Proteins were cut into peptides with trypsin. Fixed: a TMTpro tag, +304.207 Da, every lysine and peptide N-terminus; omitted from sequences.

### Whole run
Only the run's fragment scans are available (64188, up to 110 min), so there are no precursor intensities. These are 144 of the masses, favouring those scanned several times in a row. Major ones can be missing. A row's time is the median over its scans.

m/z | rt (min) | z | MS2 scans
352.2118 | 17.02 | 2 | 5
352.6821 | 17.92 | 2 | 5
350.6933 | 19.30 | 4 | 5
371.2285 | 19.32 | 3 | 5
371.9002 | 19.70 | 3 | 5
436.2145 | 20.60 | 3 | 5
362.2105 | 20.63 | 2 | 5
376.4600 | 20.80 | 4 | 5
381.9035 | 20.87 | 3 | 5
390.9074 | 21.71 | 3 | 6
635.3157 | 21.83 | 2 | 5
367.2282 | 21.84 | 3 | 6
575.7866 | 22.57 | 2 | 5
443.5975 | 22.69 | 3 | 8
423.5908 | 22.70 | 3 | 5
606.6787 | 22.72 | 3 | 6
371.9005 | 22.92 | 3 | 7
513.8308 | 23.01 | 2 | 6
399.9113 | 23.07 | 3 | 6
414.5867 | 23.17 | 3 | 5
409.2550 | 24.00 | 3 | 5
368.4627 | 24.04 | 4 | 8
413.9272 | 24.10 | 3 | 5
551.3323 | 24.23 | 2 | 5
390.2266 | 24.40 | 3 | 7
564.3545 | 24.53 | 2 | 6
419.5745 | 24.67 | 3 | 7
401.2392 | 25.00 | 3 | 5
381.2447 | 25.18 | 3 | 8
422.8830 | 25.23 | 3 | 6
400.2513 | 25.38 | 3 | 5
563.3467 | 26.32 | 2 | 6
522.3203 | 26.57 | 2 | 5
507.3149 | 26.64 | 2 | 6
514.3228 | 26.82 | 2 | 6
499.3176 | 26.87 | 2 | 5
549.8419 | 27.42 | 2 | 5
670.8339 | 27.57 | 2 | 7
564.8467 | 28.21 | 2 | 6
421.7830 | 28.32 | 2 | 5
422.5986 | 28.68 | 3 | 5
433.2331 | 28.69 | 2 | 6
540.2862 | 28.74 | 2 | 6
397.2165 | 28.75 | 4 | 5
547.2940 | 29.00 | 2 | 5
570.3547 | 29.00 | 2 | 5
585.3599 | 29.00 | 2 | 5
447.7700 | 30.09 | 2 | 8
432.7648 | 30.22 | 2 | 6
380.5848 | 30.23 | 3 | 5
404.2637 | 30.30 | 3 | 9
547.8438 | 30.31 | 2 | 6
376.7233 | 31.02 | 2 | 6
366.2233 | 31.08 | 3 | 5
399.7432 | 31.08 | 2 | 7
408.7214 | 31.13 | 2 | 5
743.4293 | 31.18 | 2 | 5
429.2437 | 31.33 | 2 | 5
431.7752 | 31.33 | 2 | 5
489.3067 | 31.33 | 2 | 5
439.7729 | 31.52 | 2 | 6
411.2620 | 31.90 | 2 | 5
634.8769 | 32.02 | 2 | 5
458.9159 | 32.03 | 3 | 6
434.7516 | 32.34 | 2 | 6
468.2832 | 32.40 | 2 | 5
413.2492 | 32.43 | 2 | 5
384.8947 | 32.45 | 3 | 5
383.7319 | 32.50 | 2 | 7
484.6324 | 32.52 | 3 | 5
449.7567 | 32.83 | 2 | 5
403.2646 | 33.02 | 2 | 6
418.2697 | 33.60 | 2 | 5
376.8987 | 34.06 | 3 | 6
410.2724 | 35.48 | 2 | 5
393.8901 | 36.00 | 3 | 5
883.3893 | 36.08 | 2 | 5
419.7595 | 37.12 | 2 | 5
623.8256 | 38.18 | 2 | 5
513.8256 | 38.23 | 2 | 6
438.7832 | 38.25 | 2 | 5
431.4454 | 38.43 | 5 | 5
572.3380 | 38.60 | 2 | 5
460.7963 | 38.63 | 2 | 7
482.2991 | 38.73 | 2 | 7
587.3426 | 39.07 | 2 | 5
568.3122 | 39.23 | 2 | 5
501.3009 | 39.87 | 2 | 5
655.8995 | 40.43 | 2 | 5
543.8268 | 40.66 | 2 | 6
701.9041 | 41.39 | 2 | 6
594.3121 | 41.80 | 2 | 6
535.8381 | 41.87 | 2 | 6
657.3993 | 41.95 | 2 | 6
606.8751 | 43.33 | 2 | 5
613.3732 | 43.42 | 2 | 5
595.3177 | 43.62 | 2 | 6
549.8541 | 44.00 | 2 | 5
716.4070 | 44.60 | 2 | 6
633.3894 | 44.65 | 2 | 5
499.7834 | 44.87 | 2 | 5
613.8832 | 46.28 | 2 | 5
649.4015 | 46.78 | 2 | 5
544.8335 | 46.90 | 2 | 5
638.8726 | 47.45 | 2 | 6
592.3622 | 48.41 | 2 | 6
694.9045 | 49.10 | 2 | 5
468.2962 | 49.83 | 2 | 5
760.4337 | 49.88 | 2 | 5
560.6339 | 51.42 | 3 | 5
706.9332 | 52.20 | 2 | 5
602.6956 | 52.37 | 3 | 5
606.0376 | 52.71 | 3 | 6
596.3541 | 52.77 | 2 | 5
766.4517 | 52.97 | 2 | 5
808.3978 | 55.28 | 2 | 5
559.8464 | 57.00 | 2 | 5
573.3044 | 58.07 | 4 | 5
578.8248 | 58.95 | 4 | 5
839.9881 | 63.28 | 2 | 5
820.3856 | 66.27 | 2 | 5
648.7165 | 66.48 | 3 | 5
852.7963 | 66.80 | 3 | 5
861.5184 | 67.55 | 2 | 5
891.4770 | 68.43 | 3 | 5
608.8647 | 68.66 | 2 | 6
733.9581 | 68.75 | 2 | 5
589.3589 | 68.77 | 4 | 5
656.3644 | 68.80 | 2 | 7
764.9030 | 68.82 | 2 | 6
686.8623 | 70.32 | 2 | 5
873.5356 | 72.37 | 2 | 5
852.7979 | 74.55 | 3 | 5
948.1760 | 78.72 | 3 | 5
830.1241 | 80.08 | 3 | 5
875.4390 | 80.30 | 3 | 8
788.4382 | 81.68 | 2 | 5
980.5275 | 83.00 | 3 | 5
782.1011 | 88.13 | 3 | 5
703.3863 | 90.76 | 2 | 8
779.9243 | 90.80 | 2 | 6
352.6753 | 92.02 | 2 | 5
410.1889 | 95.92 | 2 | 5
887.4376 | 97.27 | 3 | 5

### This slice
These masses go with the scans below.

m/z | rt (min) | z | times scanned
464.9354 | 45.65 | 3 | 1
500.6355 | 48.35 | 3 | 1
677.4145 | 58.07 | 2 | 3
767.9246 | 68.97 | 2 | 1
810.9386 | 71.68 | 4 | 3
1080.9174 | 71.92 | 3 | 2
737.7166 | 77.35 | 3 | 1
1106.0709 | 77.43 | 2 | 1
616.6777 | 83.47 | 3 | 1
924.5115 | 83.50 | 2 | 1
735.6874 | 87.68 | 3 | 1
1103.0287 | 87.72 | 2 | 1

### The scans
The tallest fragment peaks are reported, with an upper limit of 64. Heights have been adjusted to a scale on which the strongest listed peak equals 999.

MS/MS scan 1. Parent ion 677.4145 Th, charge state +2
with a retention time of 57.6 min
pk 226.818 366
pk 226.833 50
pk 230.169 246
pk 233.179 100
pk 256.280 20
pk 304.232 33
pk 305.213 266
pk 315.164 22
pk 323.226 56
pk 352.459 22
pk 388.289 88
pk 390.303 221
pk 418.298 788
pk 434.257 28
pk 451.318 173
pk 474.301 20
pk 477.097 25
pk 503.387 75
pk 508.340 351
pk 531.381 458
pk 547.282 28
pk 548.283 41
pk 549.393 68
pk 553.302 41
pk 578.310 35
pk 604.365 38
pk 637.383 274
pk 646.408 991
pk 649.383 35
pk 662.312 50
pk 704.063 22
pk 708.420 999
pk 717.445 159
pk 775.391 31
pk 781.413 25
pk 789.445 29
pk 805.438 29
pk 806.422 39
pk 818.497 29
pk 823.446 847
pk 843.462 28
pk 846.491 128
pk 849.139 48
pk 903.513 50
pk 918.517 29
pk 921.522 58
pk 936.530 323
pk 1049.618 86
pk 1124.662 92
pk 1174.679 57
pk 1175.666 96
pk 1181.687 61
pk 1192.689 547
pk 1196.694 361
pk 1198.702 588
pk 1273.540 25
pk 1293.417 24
Matches:
#1 IIDAEGK [60%]
#2 anything else [40%]
Marked peaks:
pk 226.818 366 ?
pk 226.833 50 ?
pk 230.169 246 ?
pk 233.179 100 ?
pk 256.280 20 ?
pk 304.232 33 ?
pk 305.213 266 tag ion
pk 315.164 22 ?
pk 323.226 56 ?
pk 352.459 22 ?
pk 388.289 88 ?
pk 390.303 221 a1
pk 418.298 788 b1
pk 434.257 28 ?
pk 451.318 173 y1
pk 474.301 20 ?
pk 477.097 25 ?
pk 503.387 75 a2
pk 508.340 351 y2
pk 531.381 458 b2
pk 547.282 28 ?
pk 548.283 41 ?
pk 549.393 68 ?
pk 553.302 41 ?
pk 578.310 35 ?
pk 604.365 38 ?
pk 637.383 274 y3
pk 646.408 991 b3
pk 649.383 35 ?
pk 662.312 50 ?
pk 704.063 22 ?
pk 708.420 999 y4
pk 717.445 159 b4
pk 775.391 31 ?
pk 781.413 25 ?
pk 789.445 29 ?
pk 805.438 29 y5-H2O
pk 806.422 39 y5-NH3
pk 818.497 29 a5
pk 823.446 847 y5
pk 843.462 28 ?
pk 846.491 128 b5
pk 849.139 48 ?
pk 903.513 50 b6
pk 918.517 29 y6-H2O
pk 921.522 58 ?
pk 936.530 323 y6
pk 1049.618 86 ?
pk 1124.662 92 ?
pk 1174.679 57 ?
pk 1175.666 96 ?
pk 1181.687 61 ?
pk 1192.689 547 ?
pk 1196.694 361 ?
pk 1198.702 588 ?
pk 1273.540 25 ?
pk 1293.417 24 ?

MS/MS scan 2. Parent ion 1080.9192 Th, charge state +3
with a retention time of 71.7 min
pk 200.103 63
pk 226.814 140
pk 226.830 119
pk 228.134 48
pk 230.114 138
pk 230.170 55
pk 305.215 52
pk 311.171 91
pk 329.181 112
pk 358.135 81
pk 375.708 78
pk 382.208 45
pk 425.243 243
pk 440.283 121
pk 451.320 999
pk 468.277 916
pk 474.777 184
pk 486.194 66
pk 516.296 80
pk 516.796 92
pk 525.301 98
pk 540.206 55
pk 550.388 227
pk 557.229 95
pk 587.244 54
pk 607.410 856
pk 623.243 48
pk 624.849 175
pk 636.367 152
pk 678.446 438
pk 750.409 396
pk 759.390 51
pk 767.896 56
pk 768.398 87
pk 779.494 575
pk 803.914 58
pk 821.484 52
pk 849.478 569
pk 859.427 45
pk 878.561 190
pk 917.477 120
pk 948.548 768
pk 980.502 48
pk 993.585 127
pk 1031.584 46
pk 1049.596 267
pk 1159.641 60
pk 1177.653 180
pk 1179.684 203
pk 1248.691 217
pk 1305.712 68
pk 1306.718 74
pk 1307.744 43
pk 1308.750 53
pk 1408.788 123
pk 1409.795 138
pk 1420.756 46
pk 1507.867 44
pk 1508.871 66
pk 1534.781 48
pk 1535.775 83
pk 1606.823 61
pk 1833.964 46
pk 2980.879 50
Matches:
#1 YPANVVTQAGNDAQVTQVSDVTAGVK [99%]
Marked peaks:
pk 200.103 63 int(QA)
pk 226.814 140 ?
pk 226.830 119 ?
pk 228.134 48 int(QV)
pk 230.114 138 int(TQ)
pk 230.170 55 ?
pk 305.215 52 tag ion
pk 311.171 91 int(VTQ-H2O)
pk 329.181 112 int(VTQ)
pk 358.135 81 int(AGND)
pk 375.708 78 ?
pk 382.208 45 int(PANV)
pk 425.243 243 ?
pk 440.283 121 a1
pk 451.320 999 y1
pk 468.277 916 b1
pk 474.777 184 ?
pk 486.194 66 ?
pk 516.296 80 ?
pk 516.796 92 ?
pk 525.301 98 ?
pk 540.206 55 ?
pk 550.388 227 y2
pk 557.229 95 ?
pk 587.244 54 ?
pk 607.410 856 y3
pk 623.243 48 ?
pk 624.849 175 ?
pk 636.367 152 b3
pk 678.446 438 y4
pk 750.409 396 b4
pk 759.390 51 ?
pk 767.896 56 ?
pk 768.398 87 ?
pk 779.494 575 y5
pk 803.914 58 ?
pk 821.484 52 a5
pk 849.478 569 b5
pk 859.427 45 ?
pk 878.561 190 y6
pk 917.477 120 ?
pk 948.548 768 b6
pk 980.502 48 ?
pk 993.585 127 y7
pk 1031.584 46 b7-H2O
pk 1049.596 267 b7
pk 1159.641 60 b8-H2O
pk 1177.653 180 b8
pk 1179.684 203 y9
pk 1248.691 217 b9
pk 1305.712 68 b10
pk 1306.718 74 b10 M+1
pk 1307.744 43 y10
pk 1308.750 53 y10 M+1
pk 1408.788 123 y11
pk 1409.795 138 y11 M+1
pk 1420.756 46 ?
pk 1507.867 44 y12
pk 1508.871 66 y12 M+1
pk 1534.781 48 b12
pk 1535.775 83 b12 M+1
pk 1606.823 61 ?
pk 1833.964 46 ?
pk 2980.879 50 ?

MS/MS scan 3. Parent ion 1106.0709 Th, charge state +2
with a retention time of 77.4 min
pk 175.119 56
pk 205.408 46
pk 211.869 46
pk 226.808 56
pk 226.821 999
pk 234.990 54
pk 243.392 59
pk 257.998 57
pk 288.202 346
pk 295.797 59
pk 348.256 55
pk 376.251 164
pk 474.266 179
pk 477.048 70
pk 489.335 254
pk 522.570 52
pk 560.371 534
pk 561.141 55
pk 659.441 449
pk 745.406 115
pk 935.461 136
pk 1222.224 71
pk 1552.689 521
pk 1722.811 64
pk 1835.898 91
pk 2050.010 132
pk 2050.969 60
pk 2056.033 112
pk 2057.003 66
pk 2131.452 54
Matches:
#1 AIAVPGSFNDQFADADIR [90%]
Marked peaks:
pk 175.119 56 y1
pk 205.408 46 ?
pk 211.869 46 ?
pk 226.808 56 ?
pk 226.821 999 ?
pk 234.990 54 ?
pk 243.392 59 ?
pk 257.998 57 ?
pk 288.202 346 y2
pk 295.797 59 ?
pk 348.256 55 a1
pk 376.251 164 b1
pk 474.266 179 y4
pk 477.048 70 ?
pk 489.335 254 b2
pk 522.570 52 ?
pk 560.371 534 b3
pk 561.141 55 ?
pk 659.441 449 b4
pk 745.406 115 ?
pk 935.461 136 y8
pk 1222.224 71 ?
pk 1552.689 521 y14
pk 1722.811 64 y16
pk 1835.898 91 y17
pk 2050.010 132 ?
pk 2050.969 60 ?
pk 2056.033 112 ?
pk 2057.003 66 ?
pk 2131.452 54 ?

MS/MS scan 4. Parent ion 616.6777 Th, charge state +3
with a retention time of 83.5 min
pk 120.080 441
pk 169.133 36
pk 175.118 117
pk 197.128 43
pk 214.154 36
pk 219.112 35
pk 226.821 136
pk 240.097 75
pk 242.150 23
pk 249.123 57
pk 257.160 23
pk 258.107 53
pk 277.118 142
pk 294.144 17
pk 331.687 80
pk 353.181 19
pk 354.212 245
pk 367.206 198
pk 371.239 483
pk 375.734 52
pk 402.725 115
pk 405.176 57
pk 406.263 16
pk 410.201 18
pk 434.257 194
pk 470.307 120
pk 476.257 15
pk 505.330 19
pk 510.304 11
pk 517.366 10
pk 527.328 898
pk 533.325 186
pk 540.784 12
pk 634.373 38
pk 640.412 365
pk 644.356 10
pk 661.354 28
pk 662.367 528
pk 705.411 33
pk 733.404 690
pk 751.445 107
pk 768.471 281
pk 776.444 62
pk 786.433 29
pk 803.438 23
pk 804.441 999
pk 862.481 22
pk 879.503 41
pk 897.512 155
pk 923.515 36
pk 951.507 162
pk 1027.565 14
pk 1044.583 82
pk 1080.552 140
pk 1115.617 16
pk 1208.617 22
Matches:
#1 EVEAAFEQLGVPVR [99%]
Marked peaks:
pk 120.080 441 immonium F
pk 169.133 36 int(VP-CO)
pk 175.118 117 y1
pk 197.128 43 int(VP)
pk 214.154 36 int(QL-CO)
pk 219.112 35 int(AF)
pk 226.821 136 ?
pk 240.097 75 int(EQ-H2O)
pk 242.150 23 int(QL)
pk 249.123 57 int(FE-CO)
pk 257.160 23 y2-NH3
pk 258.107 53 int(EQ)
pk 277.118 142 int(FE)
pk 294.144 17 ?
pk 331.687 80 ?
pk 353.181 19 ?
pk 354.212 245 y3-NH3
pk 367.206 198 ?
pk 371.239 483 y3
pk 375.734 52 ?
pk 402.725 115 ?
pk 405.176 57 int(FEQ)
pk 406.263 16 a1
pk 410.201 18 ?
pk 434.257 194 b1
pk 470.307 120 y4
pk 476.257 15 ?
pk 505.330 19 a2
pk 510.304 11 y5-NH3
pk 517.366 10 ?
pk 527.328 898 y5
pk 533.325 186 b2
pk 540.784 12 ?
pk 634.373 38 a3
pk 640.412 365 y6
pk 644.356 10 b3-H2O
pk 661.354 28 ?
pk 662.367 528 b3
pk 705.411 33 a4
pk 733.404 690 b4
pk 751.445 107 y7-NH3
pk 768.471 281 y7
pk 776.444 62 a5
pk 786.433 29 b5-H2O
pk 803.438 23 ?
pk 804.441 999 b5
pk 862.481 22 ?
pk 879.503 41 y8-H2O
pk 897.512 155 y8
pk 923.515 36 a6
pk 951.507 162 b6
pk 1027.565 14 ?
pk 1044.583 82 y9
pk 1080.552 140 b7
pk 1115.617 16 y10
pk 1208.617 22 b8

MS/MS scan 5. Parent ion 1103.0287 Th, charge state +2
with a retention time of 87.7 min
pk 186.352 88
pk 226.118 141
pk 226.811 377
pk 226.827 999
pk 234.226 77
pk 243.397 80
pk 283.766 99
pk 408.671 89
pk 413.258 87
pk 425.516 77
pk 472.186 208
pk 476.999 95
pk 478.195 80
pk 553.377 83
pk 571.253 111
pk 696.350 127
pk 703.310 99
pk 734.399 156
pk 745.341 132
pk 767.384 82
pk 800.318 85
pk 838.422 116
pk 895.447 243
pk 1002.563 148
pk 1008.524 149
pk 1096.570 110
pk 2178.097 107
Matches:
#1 EFDAAGISFPYPQMDVN [90%]
Marked peaks:
pk 186.352 88 ?
pk 226.118 141 ?
pk 226.811 377 ?
pk 226.827 999 ?
pk 234.226 77 ?
pk 243.397 80 ?
pk 283.766 99 ?
pk 408.671 89 ?
pk 413.258 87 ?
pk 425.516 77 ?
pk 472.186 208 int(PQMD)
pk 476.999 95 ?
pk 478.195 80 y4
pk 553.377 83 ?
pk 571.253 111 int(PQMDV)
pk 696.350 127 b3
pk 703.310 99 y6
pk 734.399 156 ?
pk 745.341 132 ?
pk 767.384 82 b4
pk 800.318 85 ?
pk 838.422 116 b5
pk 895.447 243 b6
pk 1002.563 148 ?
pk 1008.524 149 b7
pk 1096.570 110 ?
pk 2178.097 107 ?

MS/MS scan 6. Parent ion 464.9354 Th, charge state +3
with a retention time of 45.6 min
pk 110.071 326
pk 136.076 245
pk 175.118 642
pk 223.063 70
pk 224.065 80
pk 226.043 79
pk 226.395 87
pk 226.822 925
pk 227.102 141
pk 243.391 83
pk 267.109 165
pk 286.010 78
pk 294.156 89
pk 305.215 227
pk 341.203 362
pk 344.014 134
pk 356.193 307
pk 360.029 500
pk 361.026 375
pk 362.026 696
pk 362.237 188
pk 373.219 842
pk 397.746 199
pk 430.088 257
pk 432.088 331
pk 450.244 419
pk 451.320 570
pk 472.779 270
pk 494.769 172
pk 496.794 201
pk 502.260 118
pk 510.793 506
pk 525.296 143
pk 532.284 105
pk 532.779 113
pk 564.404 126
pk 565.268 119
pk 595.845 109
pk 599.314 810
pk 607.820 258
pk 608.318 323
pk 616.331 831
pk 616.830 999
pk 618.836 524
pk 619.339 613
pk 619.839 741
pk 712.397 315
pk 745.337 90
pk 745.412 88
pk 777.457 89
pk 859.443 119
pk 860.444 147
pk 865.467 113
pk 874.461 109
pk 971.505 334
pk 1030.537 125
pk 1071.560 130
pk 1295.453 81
Matches:
#1 GYRLPEPTR [99%]
Marked peaks:
pk 110.071 326 ?
pk 136.076 245 immonium Y
pk 175.118 642 y1
pk 223.063 70 ?
pk 224.065 80 ?
pk 226.043 79 ?
pk 226.395 87 ?
pk 226.822 925 ?
pk 227.102 141 ?
pk 243.391 83 ?
pk 267.109 165 ?
pk 286.010 78 ?
pk 294.156 89 ?
pk 305.215 227 tag ion
pk 341.203 362 b3 2+
pk 344.014 134 ?
pk 356.193 307 y3-NH3
pk 360.029 500 ?
pk 361.026 375 ?
pk 362.026 696 ?
pk 362.237 188 b1
pk 373.219 842 y3
pk 397.746 199 b4 2+
pk 430.088 257 ?
pk 432.088 331 ?
pk 450.244 419 ?
pk 451.320 570 ?
pk 472.779 270 ?
pk 494.769 172 ?
pk 496.794 201 ?
pk 502.260 118 y4
pk 510.793 506 b6 2+
pk 525.296 143 b2
pk 532.284 105 ?
pk 532.779 113 ?
pk 564.404 126 ?
pk 565.268 119 ?
pk 595.845 109 ?
pk 599.314 810 y5
pk 607.820 258 ?
pk 608.318 323 ?
pk 616.331 831 ?
pk 616.830 999 ?
pk 618.836 524 ?
pk 619.339 613 ?
pk 619.839 741 ?
pk 712.397 315 y6
pk 745.337 90 ?
pk 745.412 88 ?
pk 777.457 89 b4-NH3
pk 859.443 119 ?
pk 860.444 147 ?
pk 865.467 113 ?
pk 874.461 109 ?
pk 971.505 334 ?
pk 1030.537 125 ?
pk 1071.560 130 ?
pk 1295.453 81 ?

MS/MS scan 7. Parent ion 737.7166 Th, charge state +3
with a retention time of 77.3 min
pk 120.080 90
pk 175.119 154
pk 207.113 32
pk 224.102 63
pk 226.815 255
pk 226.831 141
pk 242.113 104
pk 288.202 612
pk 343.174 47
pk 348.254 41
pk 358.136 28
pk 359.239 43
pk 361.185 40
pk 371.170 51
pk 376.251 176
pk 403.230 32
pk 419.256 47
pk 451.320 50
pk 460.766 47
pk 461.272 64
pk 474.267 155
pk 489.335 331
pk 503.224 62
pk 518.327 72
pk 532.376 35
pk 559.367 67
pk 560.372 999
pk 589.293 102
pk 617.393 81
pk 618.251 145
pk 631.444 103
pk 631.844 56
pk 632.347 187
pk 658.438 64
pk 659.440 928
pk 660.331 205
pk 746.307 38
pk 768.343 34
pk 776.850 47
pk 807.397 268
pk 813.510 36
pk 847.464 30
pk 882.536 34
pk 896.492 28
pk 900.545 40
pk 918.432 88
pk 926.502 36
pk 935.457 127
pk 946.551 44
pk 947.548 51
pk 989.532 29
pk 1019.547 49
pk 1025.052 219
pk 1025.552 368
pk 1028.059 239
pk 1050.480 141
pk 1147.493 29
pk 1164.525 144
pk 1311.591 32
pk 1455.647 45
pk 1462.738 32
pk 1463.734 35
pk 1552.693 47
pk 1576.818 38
Same neutral mass as scan 3, in a different charge state and at about the same time. Shared peaks include scan 3's b2, b3, b4, y1, y2, y4, y8 and y14.
Matches:
#1 AIAVPGSFNDQFADADIR [99%]
Marked peaks:
pk 120.080 90 immonium F
pk 175.119 154 y1
pk 207.113 32 ?
pk 224.102 63 int(PGS-H2O)
pk 226.815 255 ?
pk 226.831 141 ?
pk 242.113 104 int(PGS)
pk 288.202 612 y2
pk 343.174 47 ?
pk 348.254 41 a1
pk 358.136 28 int(NDQ)
pk 359.239 43 ?
pk 361.185 40 ?
pk 371.170 51 ?
pk 376.251 176 b1
pk 403.230 32 y3
pk 419.256 47 ?
pk 451.320 50 ?
pk 460.766 47 ?
pk 461.272 64 ?
pk 474.267 155 y4
pk 489.335 331 b2
pk 503.224 62 int(PGSFN)
pk 518.327 72 ?
pk 532.376 35 a3
pk 559.367 67 ?
pk 560.372 999 b3
pk 589.293 102 y5
pk 617.393 81 ?
pk 618.251 145 int(PGSFND)
pk 631.444 103 a4
pk 631.844 56 ?
pk 632.347 187 ?
pk 658.438 64 ?
pk 659.440 928 b4
pk 660.331 205 y6
pk 746.307 38 ?
pk 768.343 34 y14-NH3 2+
pk 776.850 47 y14 2+
pk 807.397 268 y7
pk 813.510 36 b6
pk 847.464 30 ?
pk 882.536 34 b7-H2O
pk 896.492 28 ?
pk 900.545 40 b7
pk 918.432 88 ?
pk 926.502 36 ?
pk 935.457 127 y8
pk 946.551 44 ?
pk 947.548 51 ?
pk 989.532 29 ?
pk 1019.547 49 ?
pk 1025.052 219 ?
pk 1025.552 368 ?
pk 1028.059 239 ?
pk 1050.480 141 y9
pk 1147.493 29 y10-NH3
pk 1164.525 144 y10
pk 1311.591 32 y11
pk 1455.647 45 y13
pk 1462.738 32 ?
pk 1463.734 35 ?
pk 1552.693 47 y14
pk 1576.818 38 ?

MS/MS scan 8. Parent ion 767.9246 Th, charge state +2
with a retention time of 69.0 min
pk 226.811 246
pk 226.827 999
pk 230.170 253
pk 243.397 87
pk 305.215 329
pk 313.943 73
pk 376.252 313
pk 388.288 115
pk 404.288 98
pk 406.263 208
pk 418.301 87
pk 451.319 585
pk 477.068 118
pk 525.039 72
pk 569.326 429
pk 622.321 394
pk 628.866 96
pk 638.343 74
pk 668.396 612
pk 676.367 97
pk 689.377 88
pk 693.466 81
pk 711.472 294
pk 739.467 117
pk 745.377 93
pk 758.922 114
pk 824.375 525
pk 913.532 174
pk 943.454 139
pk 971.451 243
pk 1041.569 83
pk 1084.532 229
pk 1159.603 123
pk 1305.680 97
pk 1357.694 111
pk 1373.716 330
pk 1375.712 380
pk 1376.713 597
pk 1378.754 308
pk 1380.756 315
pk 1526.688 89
Matches:
#1 AMDSDFLK [95%]
Marked peaks:
pk 226.811 246 ?
pk 226.827 999 ?
pk 230.170 253 ?
pk 243.397 87 ?
pk 305.215 329 tag ion
pk 313.943 73 ?
pk 376.252 313 b1
pk 388.288 115 ?
pk 404.288 98 ?
pk 406.263 208 ?
pk 418.301 87 ?
pk 451.319 585 y1
pk 477.068 118 ?
pk 525.039 72 ?
pk 569.326 429 ?
pk 622.321 394 b3
pk 628.866 96 ?
pk 638.343 74 ?
pk 668.396 612 ?
pk 676.367 97 ?
pk 689.377 88 ?
pk 693.466 81 y3-H2O
pk 711.472 294 y3
pk 739.467 117 ?
pk 745.377 93 ?
pk 758.922 114 precursor-H2O 2+
pk 824.375 525 b5
pk 913.532 174 y5
pk 943.454 139 a6
pk 971.451 243 b6
pk 1041.569 83 ?
pk 1084.532 229 b7
pk 1159.603 123 y7
pk 1305.680 97 ?
pk 1357.694 111 ?
pk 1373.716 330 ?
pk 1375.712 380 ?
pk 1376.713 597 ?
pk 1378.754 308 ?
pk 1380.756 315 ?
pk 1526.688 89 ?

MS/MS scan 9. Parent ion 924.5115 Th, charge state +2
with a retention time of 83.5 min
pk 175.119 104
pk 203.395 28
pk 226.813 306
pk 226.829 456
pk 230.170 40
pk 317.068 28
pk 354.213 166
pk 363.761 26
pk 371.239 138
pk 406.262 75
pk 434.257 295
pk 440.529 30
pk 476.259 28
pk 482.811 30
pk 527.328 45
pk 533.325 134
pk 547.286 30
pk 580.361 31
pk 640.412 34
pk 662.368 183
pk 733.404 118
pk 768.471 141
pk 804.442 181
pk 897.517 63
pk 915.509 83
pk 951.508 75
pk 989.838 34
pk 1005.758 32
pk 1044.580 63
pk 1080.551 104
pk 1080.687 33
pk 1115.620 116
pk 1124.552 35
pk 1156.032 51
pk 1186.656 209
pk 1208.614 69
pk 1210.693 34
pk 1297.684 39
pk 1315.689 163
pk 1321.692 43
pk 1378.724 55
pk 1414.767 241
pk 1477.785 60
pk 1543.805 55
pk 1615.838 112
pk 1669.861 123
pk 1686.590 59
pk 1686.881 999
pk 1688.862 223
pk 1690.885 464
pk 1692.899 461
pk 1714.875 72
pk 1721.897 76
Same neutral mass as scan 4, at another charge and at about the same time. Shared peaks include that scan's y1, y3, y5, y6, y7, y8, y9 and y10.
Matches:
#1 EVEAAFEQLGVPVR [99%]
Marked peaks:
pk 175.119 104 y1
pk 203.395 28 ?
pk 226.813 306 ?
pk 226.829 456 ?
pk 230.170 40 ?
pk 317.068 28 ?
pk 354.213 166 y3-NH3
pk 363.761 26 ?
pk 371.239 138 y3
pk 406.262 75 a1
pk 434.257 295 b1
pk 440.529 30 ?
pk 476.259 28 ?
pk 482.811 30 ?
pk 527.328 45 y5
pk 533.325 134 b2
pk 547.286 30 ?
pk 580.361 31 ?
pk 640.412 34 y6
pk 662.368 183 b3
pk 733.404 118 b4
pk 768.471 141 y7
pk 804.442 181 b5
pk 897.517 63 y8
pk 915.509 83 precursor-H2O 2+
pk 951.508 75 b6
pk 989.838 34 ?
pk 1005.758 32 ?
pk 1044.580 63 y9
pk 1080.551 104 b7
pk 1080.687 33 ?
pk 1115.620 116 y10
pk 1124.552 35 ?
pk 1156.032 51 ?
pk 1186.656 209 y11
pk 1208.614 69 b8
pk 1210.693 34 ?
pk 1297.684 39 y12-H2O
pk 1315.689 163 y12
pk 1321.692 43 b9
pk 1378.724 55 b10
pk 1414.767 241 y13
pk 1477.785 60 b11
pk 1543.805 55 ?
pk 1615.838 112 ?
pk 1669.861 123 ?
pk 1686.590 59 ?
pk 1686.881 999 ?
pk 1688.862 223 ?
pk 1690.885 464 ?
pk 1692.899 461 ?
pk 1714.875 72 ?
pk 1721.897 76 ?

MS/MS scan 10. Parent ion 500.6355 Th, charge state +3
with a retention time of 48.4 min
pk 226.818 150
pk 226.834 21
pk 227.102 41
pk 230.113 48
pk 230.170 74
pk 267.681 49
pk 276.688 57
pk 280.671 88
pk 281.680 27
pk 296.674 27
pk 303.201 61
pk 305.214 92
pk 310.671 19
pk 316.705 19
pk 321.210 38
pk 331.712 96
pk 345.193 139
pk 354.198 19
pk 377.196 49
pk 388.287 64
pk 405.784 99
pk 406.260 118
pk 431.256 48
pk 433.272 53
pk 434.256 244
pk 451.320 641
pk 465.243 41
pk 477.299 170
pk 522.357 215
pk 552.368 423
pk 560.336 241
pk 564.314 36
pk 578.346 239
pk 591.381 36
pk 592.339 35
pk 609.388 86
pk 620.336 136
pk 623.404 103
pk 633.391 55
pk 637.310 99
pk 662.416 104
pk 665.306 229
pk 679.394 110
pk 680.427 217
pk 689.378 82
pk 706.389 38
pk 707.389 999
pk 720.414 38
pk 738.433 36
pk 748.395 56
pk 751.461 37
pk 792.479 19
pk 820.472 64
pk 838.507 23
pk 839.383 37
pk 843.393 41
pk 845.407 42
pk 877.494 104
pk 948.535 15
Matches:
#1 TATELGATK [99%]
Marked peaks:
pk 226.818 150 ?
pk 226.834 21 ?
pk 227.102 41 ?
pk 230.113 48 int(GAT)
pk 230.170 74 ?
pk 267.681 49 y2-H2O 2+
pk 276.688 57 y2 2+
pk 280.671 88 ?
pk 281.680 27 ?
pk 296.674 27 ?
pk 303.201 61 y3-H2O 2+
pk 305.214 92 tag ion
pk 310.671 19 ?
pk 316.705 19 ?
pk 321.210 38 ?
pk 331.712 96 y4-H2O 2+
pk 345.193 139 ?
pk 354.198 19 ?
pk 377.196 49 ?
pk 388.287 64 ?
pk 405.784 99 ?
pk 406.260 118 b1
pk 431.256 48 ?
pk 433.272 53 ?
pk 434.256 244 ?
pk 451.320 641 y1
pk 465.243 41 ?
pk 477.299 170 b2
pk 522.357 215 ?
pk 552.368 423 y2
pk 560.336 241 b3-H2O
pk 564.314 36 ?
pk 578.346 239 b3
pk 591.381 36 ?
pk 592.339 35 ?
pk 609.388 86 ?
pk 620.336 136 ?
pk 623.404 103 y3
pk 633.391 55 ?
pk 637.310 99 ?
pk 662.416 104 y4-H2O
pk 665.306 229 ?
pk 679.394 110 a4
pk 680.427 217 y4
pk 689.378 82 b4-H2O
pk 706.389 38 ?
pk 707.389 999 b4
pk 720.414 38 ?
pk 738.433 36 ?
pk 748.395 56 ?
pk 751.461 37 ?
pk 792.479 19 a5
pk 820.472 64 b5
pk 838.507 23 ?
pk 839.383 37 ?
pk 843.393 41 ?
pk 845.407 42 ?
pk 877.494 104 b6
pk 948.535 15 b7

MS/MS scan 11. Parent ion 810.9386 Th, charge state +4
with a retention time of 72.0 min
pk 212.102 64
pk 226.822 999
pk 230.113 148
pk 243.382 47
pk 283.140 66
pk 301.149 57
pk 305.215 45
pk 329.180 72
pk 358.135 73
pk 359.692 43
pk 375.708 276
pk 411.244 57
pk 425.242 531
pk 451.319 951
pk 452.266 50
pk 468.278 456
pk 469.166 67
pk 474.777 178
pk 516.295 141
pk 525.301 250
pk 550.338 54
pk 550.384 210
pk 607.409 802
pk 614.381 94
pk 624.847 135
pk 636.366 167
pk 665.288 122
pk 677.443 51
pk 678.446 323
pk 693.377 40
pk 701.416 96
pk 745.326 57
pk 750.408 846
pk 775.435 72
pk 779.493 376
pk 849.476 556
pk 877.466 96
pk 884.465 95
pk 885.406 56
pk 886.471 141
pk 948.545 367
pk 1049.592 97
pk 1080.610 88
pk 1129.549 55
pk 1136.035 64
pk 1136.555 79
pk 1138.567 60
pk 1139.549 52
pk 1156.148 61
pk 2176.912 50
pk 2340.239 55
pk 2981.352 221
The same neutral mass as scan 2, in a different charge state and at about the same time. The peaks in common include that scan's b5, b6, b7, y1, y2, y3, y4 and y5.
Matches:
#1 YPANVVTQAGNDAQVTQVSDVTAGVK [90%]
Marked peaks:
pk 212.102 64 int(TQ-H2O)
pk 226.822 999 ?
pk 230.113 148 int(TQ)
pk 243.382 47 ?
pk 283.140 66 int(PAN)
pk 301.149 57 int(TQA)
pk 305.215 45 tag ion
pk 329.180 72 int(VTQ)
pk 358.135 73 int(AGND)
pk 359.692 43 ?
pk 375.708 276 ?
pk 411.244 57 ?
pk 425.242 531 ?
pk 451.319 951 y1
pk 452.266 50 ?
pk 468.278 456 b1
pk 469.166 67 ?
pk 474.777 178 ?
pk 516.295 141 ?
pk 525.301 250 ?
pk 550.338 54 ?
pk 550.384 210 y2
pk 607.409 802 y3
pk 614.381 94 ?
pk 624.847 135 ?
pk 636.366 167 b3
pk 665.288 122 ?
pk 677.443 51 ?
pk 678.446 323 y4
pk 693.377 40 ?
pk 701.416 96 ?
pk 745.326 57 ?
pk 750.408 846 b4
pk 775.435 72 ?
pk 779.493 376 y5
pk 849.476 556 b5
pk 877.466 96 ?
pk 884.465 95 ?
pk 885.406 56 ?
pk 886.471 141 ?
pk 948.545 367 b6
pk 1049.592 97 b7
pk 1080.610 88 y8
pk 1129.549 55 ?
pk 1136.035 64 ?
pk 1136.555 79 ?
pk 1138.567 60 ?
pk 1139.549 52 ?
pk 1156.148 61 ?
pk 2176.912 50 ?
pk 2340.239 55 ?
pk 2981.352 221 ?

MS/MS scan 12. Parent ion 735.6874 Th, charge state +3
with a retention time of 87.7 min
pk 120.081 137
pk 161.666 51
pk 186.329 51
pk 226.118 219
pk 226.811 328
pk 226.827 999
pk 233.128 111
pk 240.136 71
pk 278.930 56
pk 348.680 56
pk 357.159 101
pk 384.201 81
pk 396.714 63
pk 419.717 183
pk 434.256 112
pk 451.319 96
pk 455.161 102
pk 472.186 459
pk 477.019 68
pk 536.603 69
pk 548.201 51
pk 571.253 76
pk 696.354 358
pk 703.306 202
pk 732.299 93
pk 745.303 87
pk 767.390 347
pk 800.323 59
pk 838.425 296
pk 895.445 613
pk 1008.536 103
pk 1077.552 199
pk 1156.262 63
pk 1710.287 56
Same neutral mass as scan 5, in a different charge state and at about the same time. Recurring here: scan 5's b3, b4, b5, b6, b7 and y6.
Matches:
#1 EFDAAGISFPYPQMDVN [90%]
Marked peaks:
pk 120.081 137 immonium F
pk 161.666 51 ?
pk 186.329 51 ?
pk 226.118 219 ?
pk 226.811 328 ?
pk 226.827 999 ?
pk 233.128 111 ?
pk 240.136 71 ?
pk 278.930 56 ?
pk 348.680 56 ?
pk 357.159 101 int(PQM)
pk 384.201 81 ?
pk 396.714 63 ?
pk 419.717 183 ?
pk 434.256 112 b1
pk 451.319 96 ?
pk 455.161 102 ?
pk 472.186 459 int(PQMD)
pk 477.019 68 ?
pk 536.603 69 ?
pk 548.201 51 ?
pk 571.253 76 int(PQMDV)
pk 696.354 358 b3
pk 703.306 202 y6
pk 732.299 93 int(PYPQMD)
pk 745.303 87 ?
pk 767.390 347 b4
pk 800.323 59 ?
pk 838.425 296 b5
pk 895.445 613 b6
pk 1008.536 103 b7
pk 1077.552 199 b8-H2O
pk 1156.262 63 ?
pk 1710.287 56 ?

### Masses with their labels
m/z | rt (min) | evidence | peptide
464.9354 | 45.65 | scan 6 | GYRLPEPTR
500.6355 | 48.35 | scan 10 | TATELGATK
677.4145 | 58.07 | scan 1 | IIDAEGK (uncertain)
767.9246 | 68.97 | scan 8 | AMDSDFLK
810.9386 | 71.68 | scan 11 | YPANVVTQAGNDAQVTQVSDVTAGVK
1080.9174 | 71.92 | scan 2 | YPANVVTQAGNDAQVTQVSDVTAGVK
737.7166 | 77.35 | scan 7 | AIAVPGSFNDQFADADIR
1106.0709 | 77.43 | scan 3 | AIAVPGSFNDQFADADIR
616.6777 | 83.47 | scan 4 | EVEAAFEQLGVPVR
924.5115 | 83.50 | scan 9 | EVEAAFEQLGVPVR
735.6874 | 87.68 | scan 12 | EFDAAGISFPYPQMDVN
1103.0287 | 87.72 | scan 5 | EFDAAGISFPYPQMDVN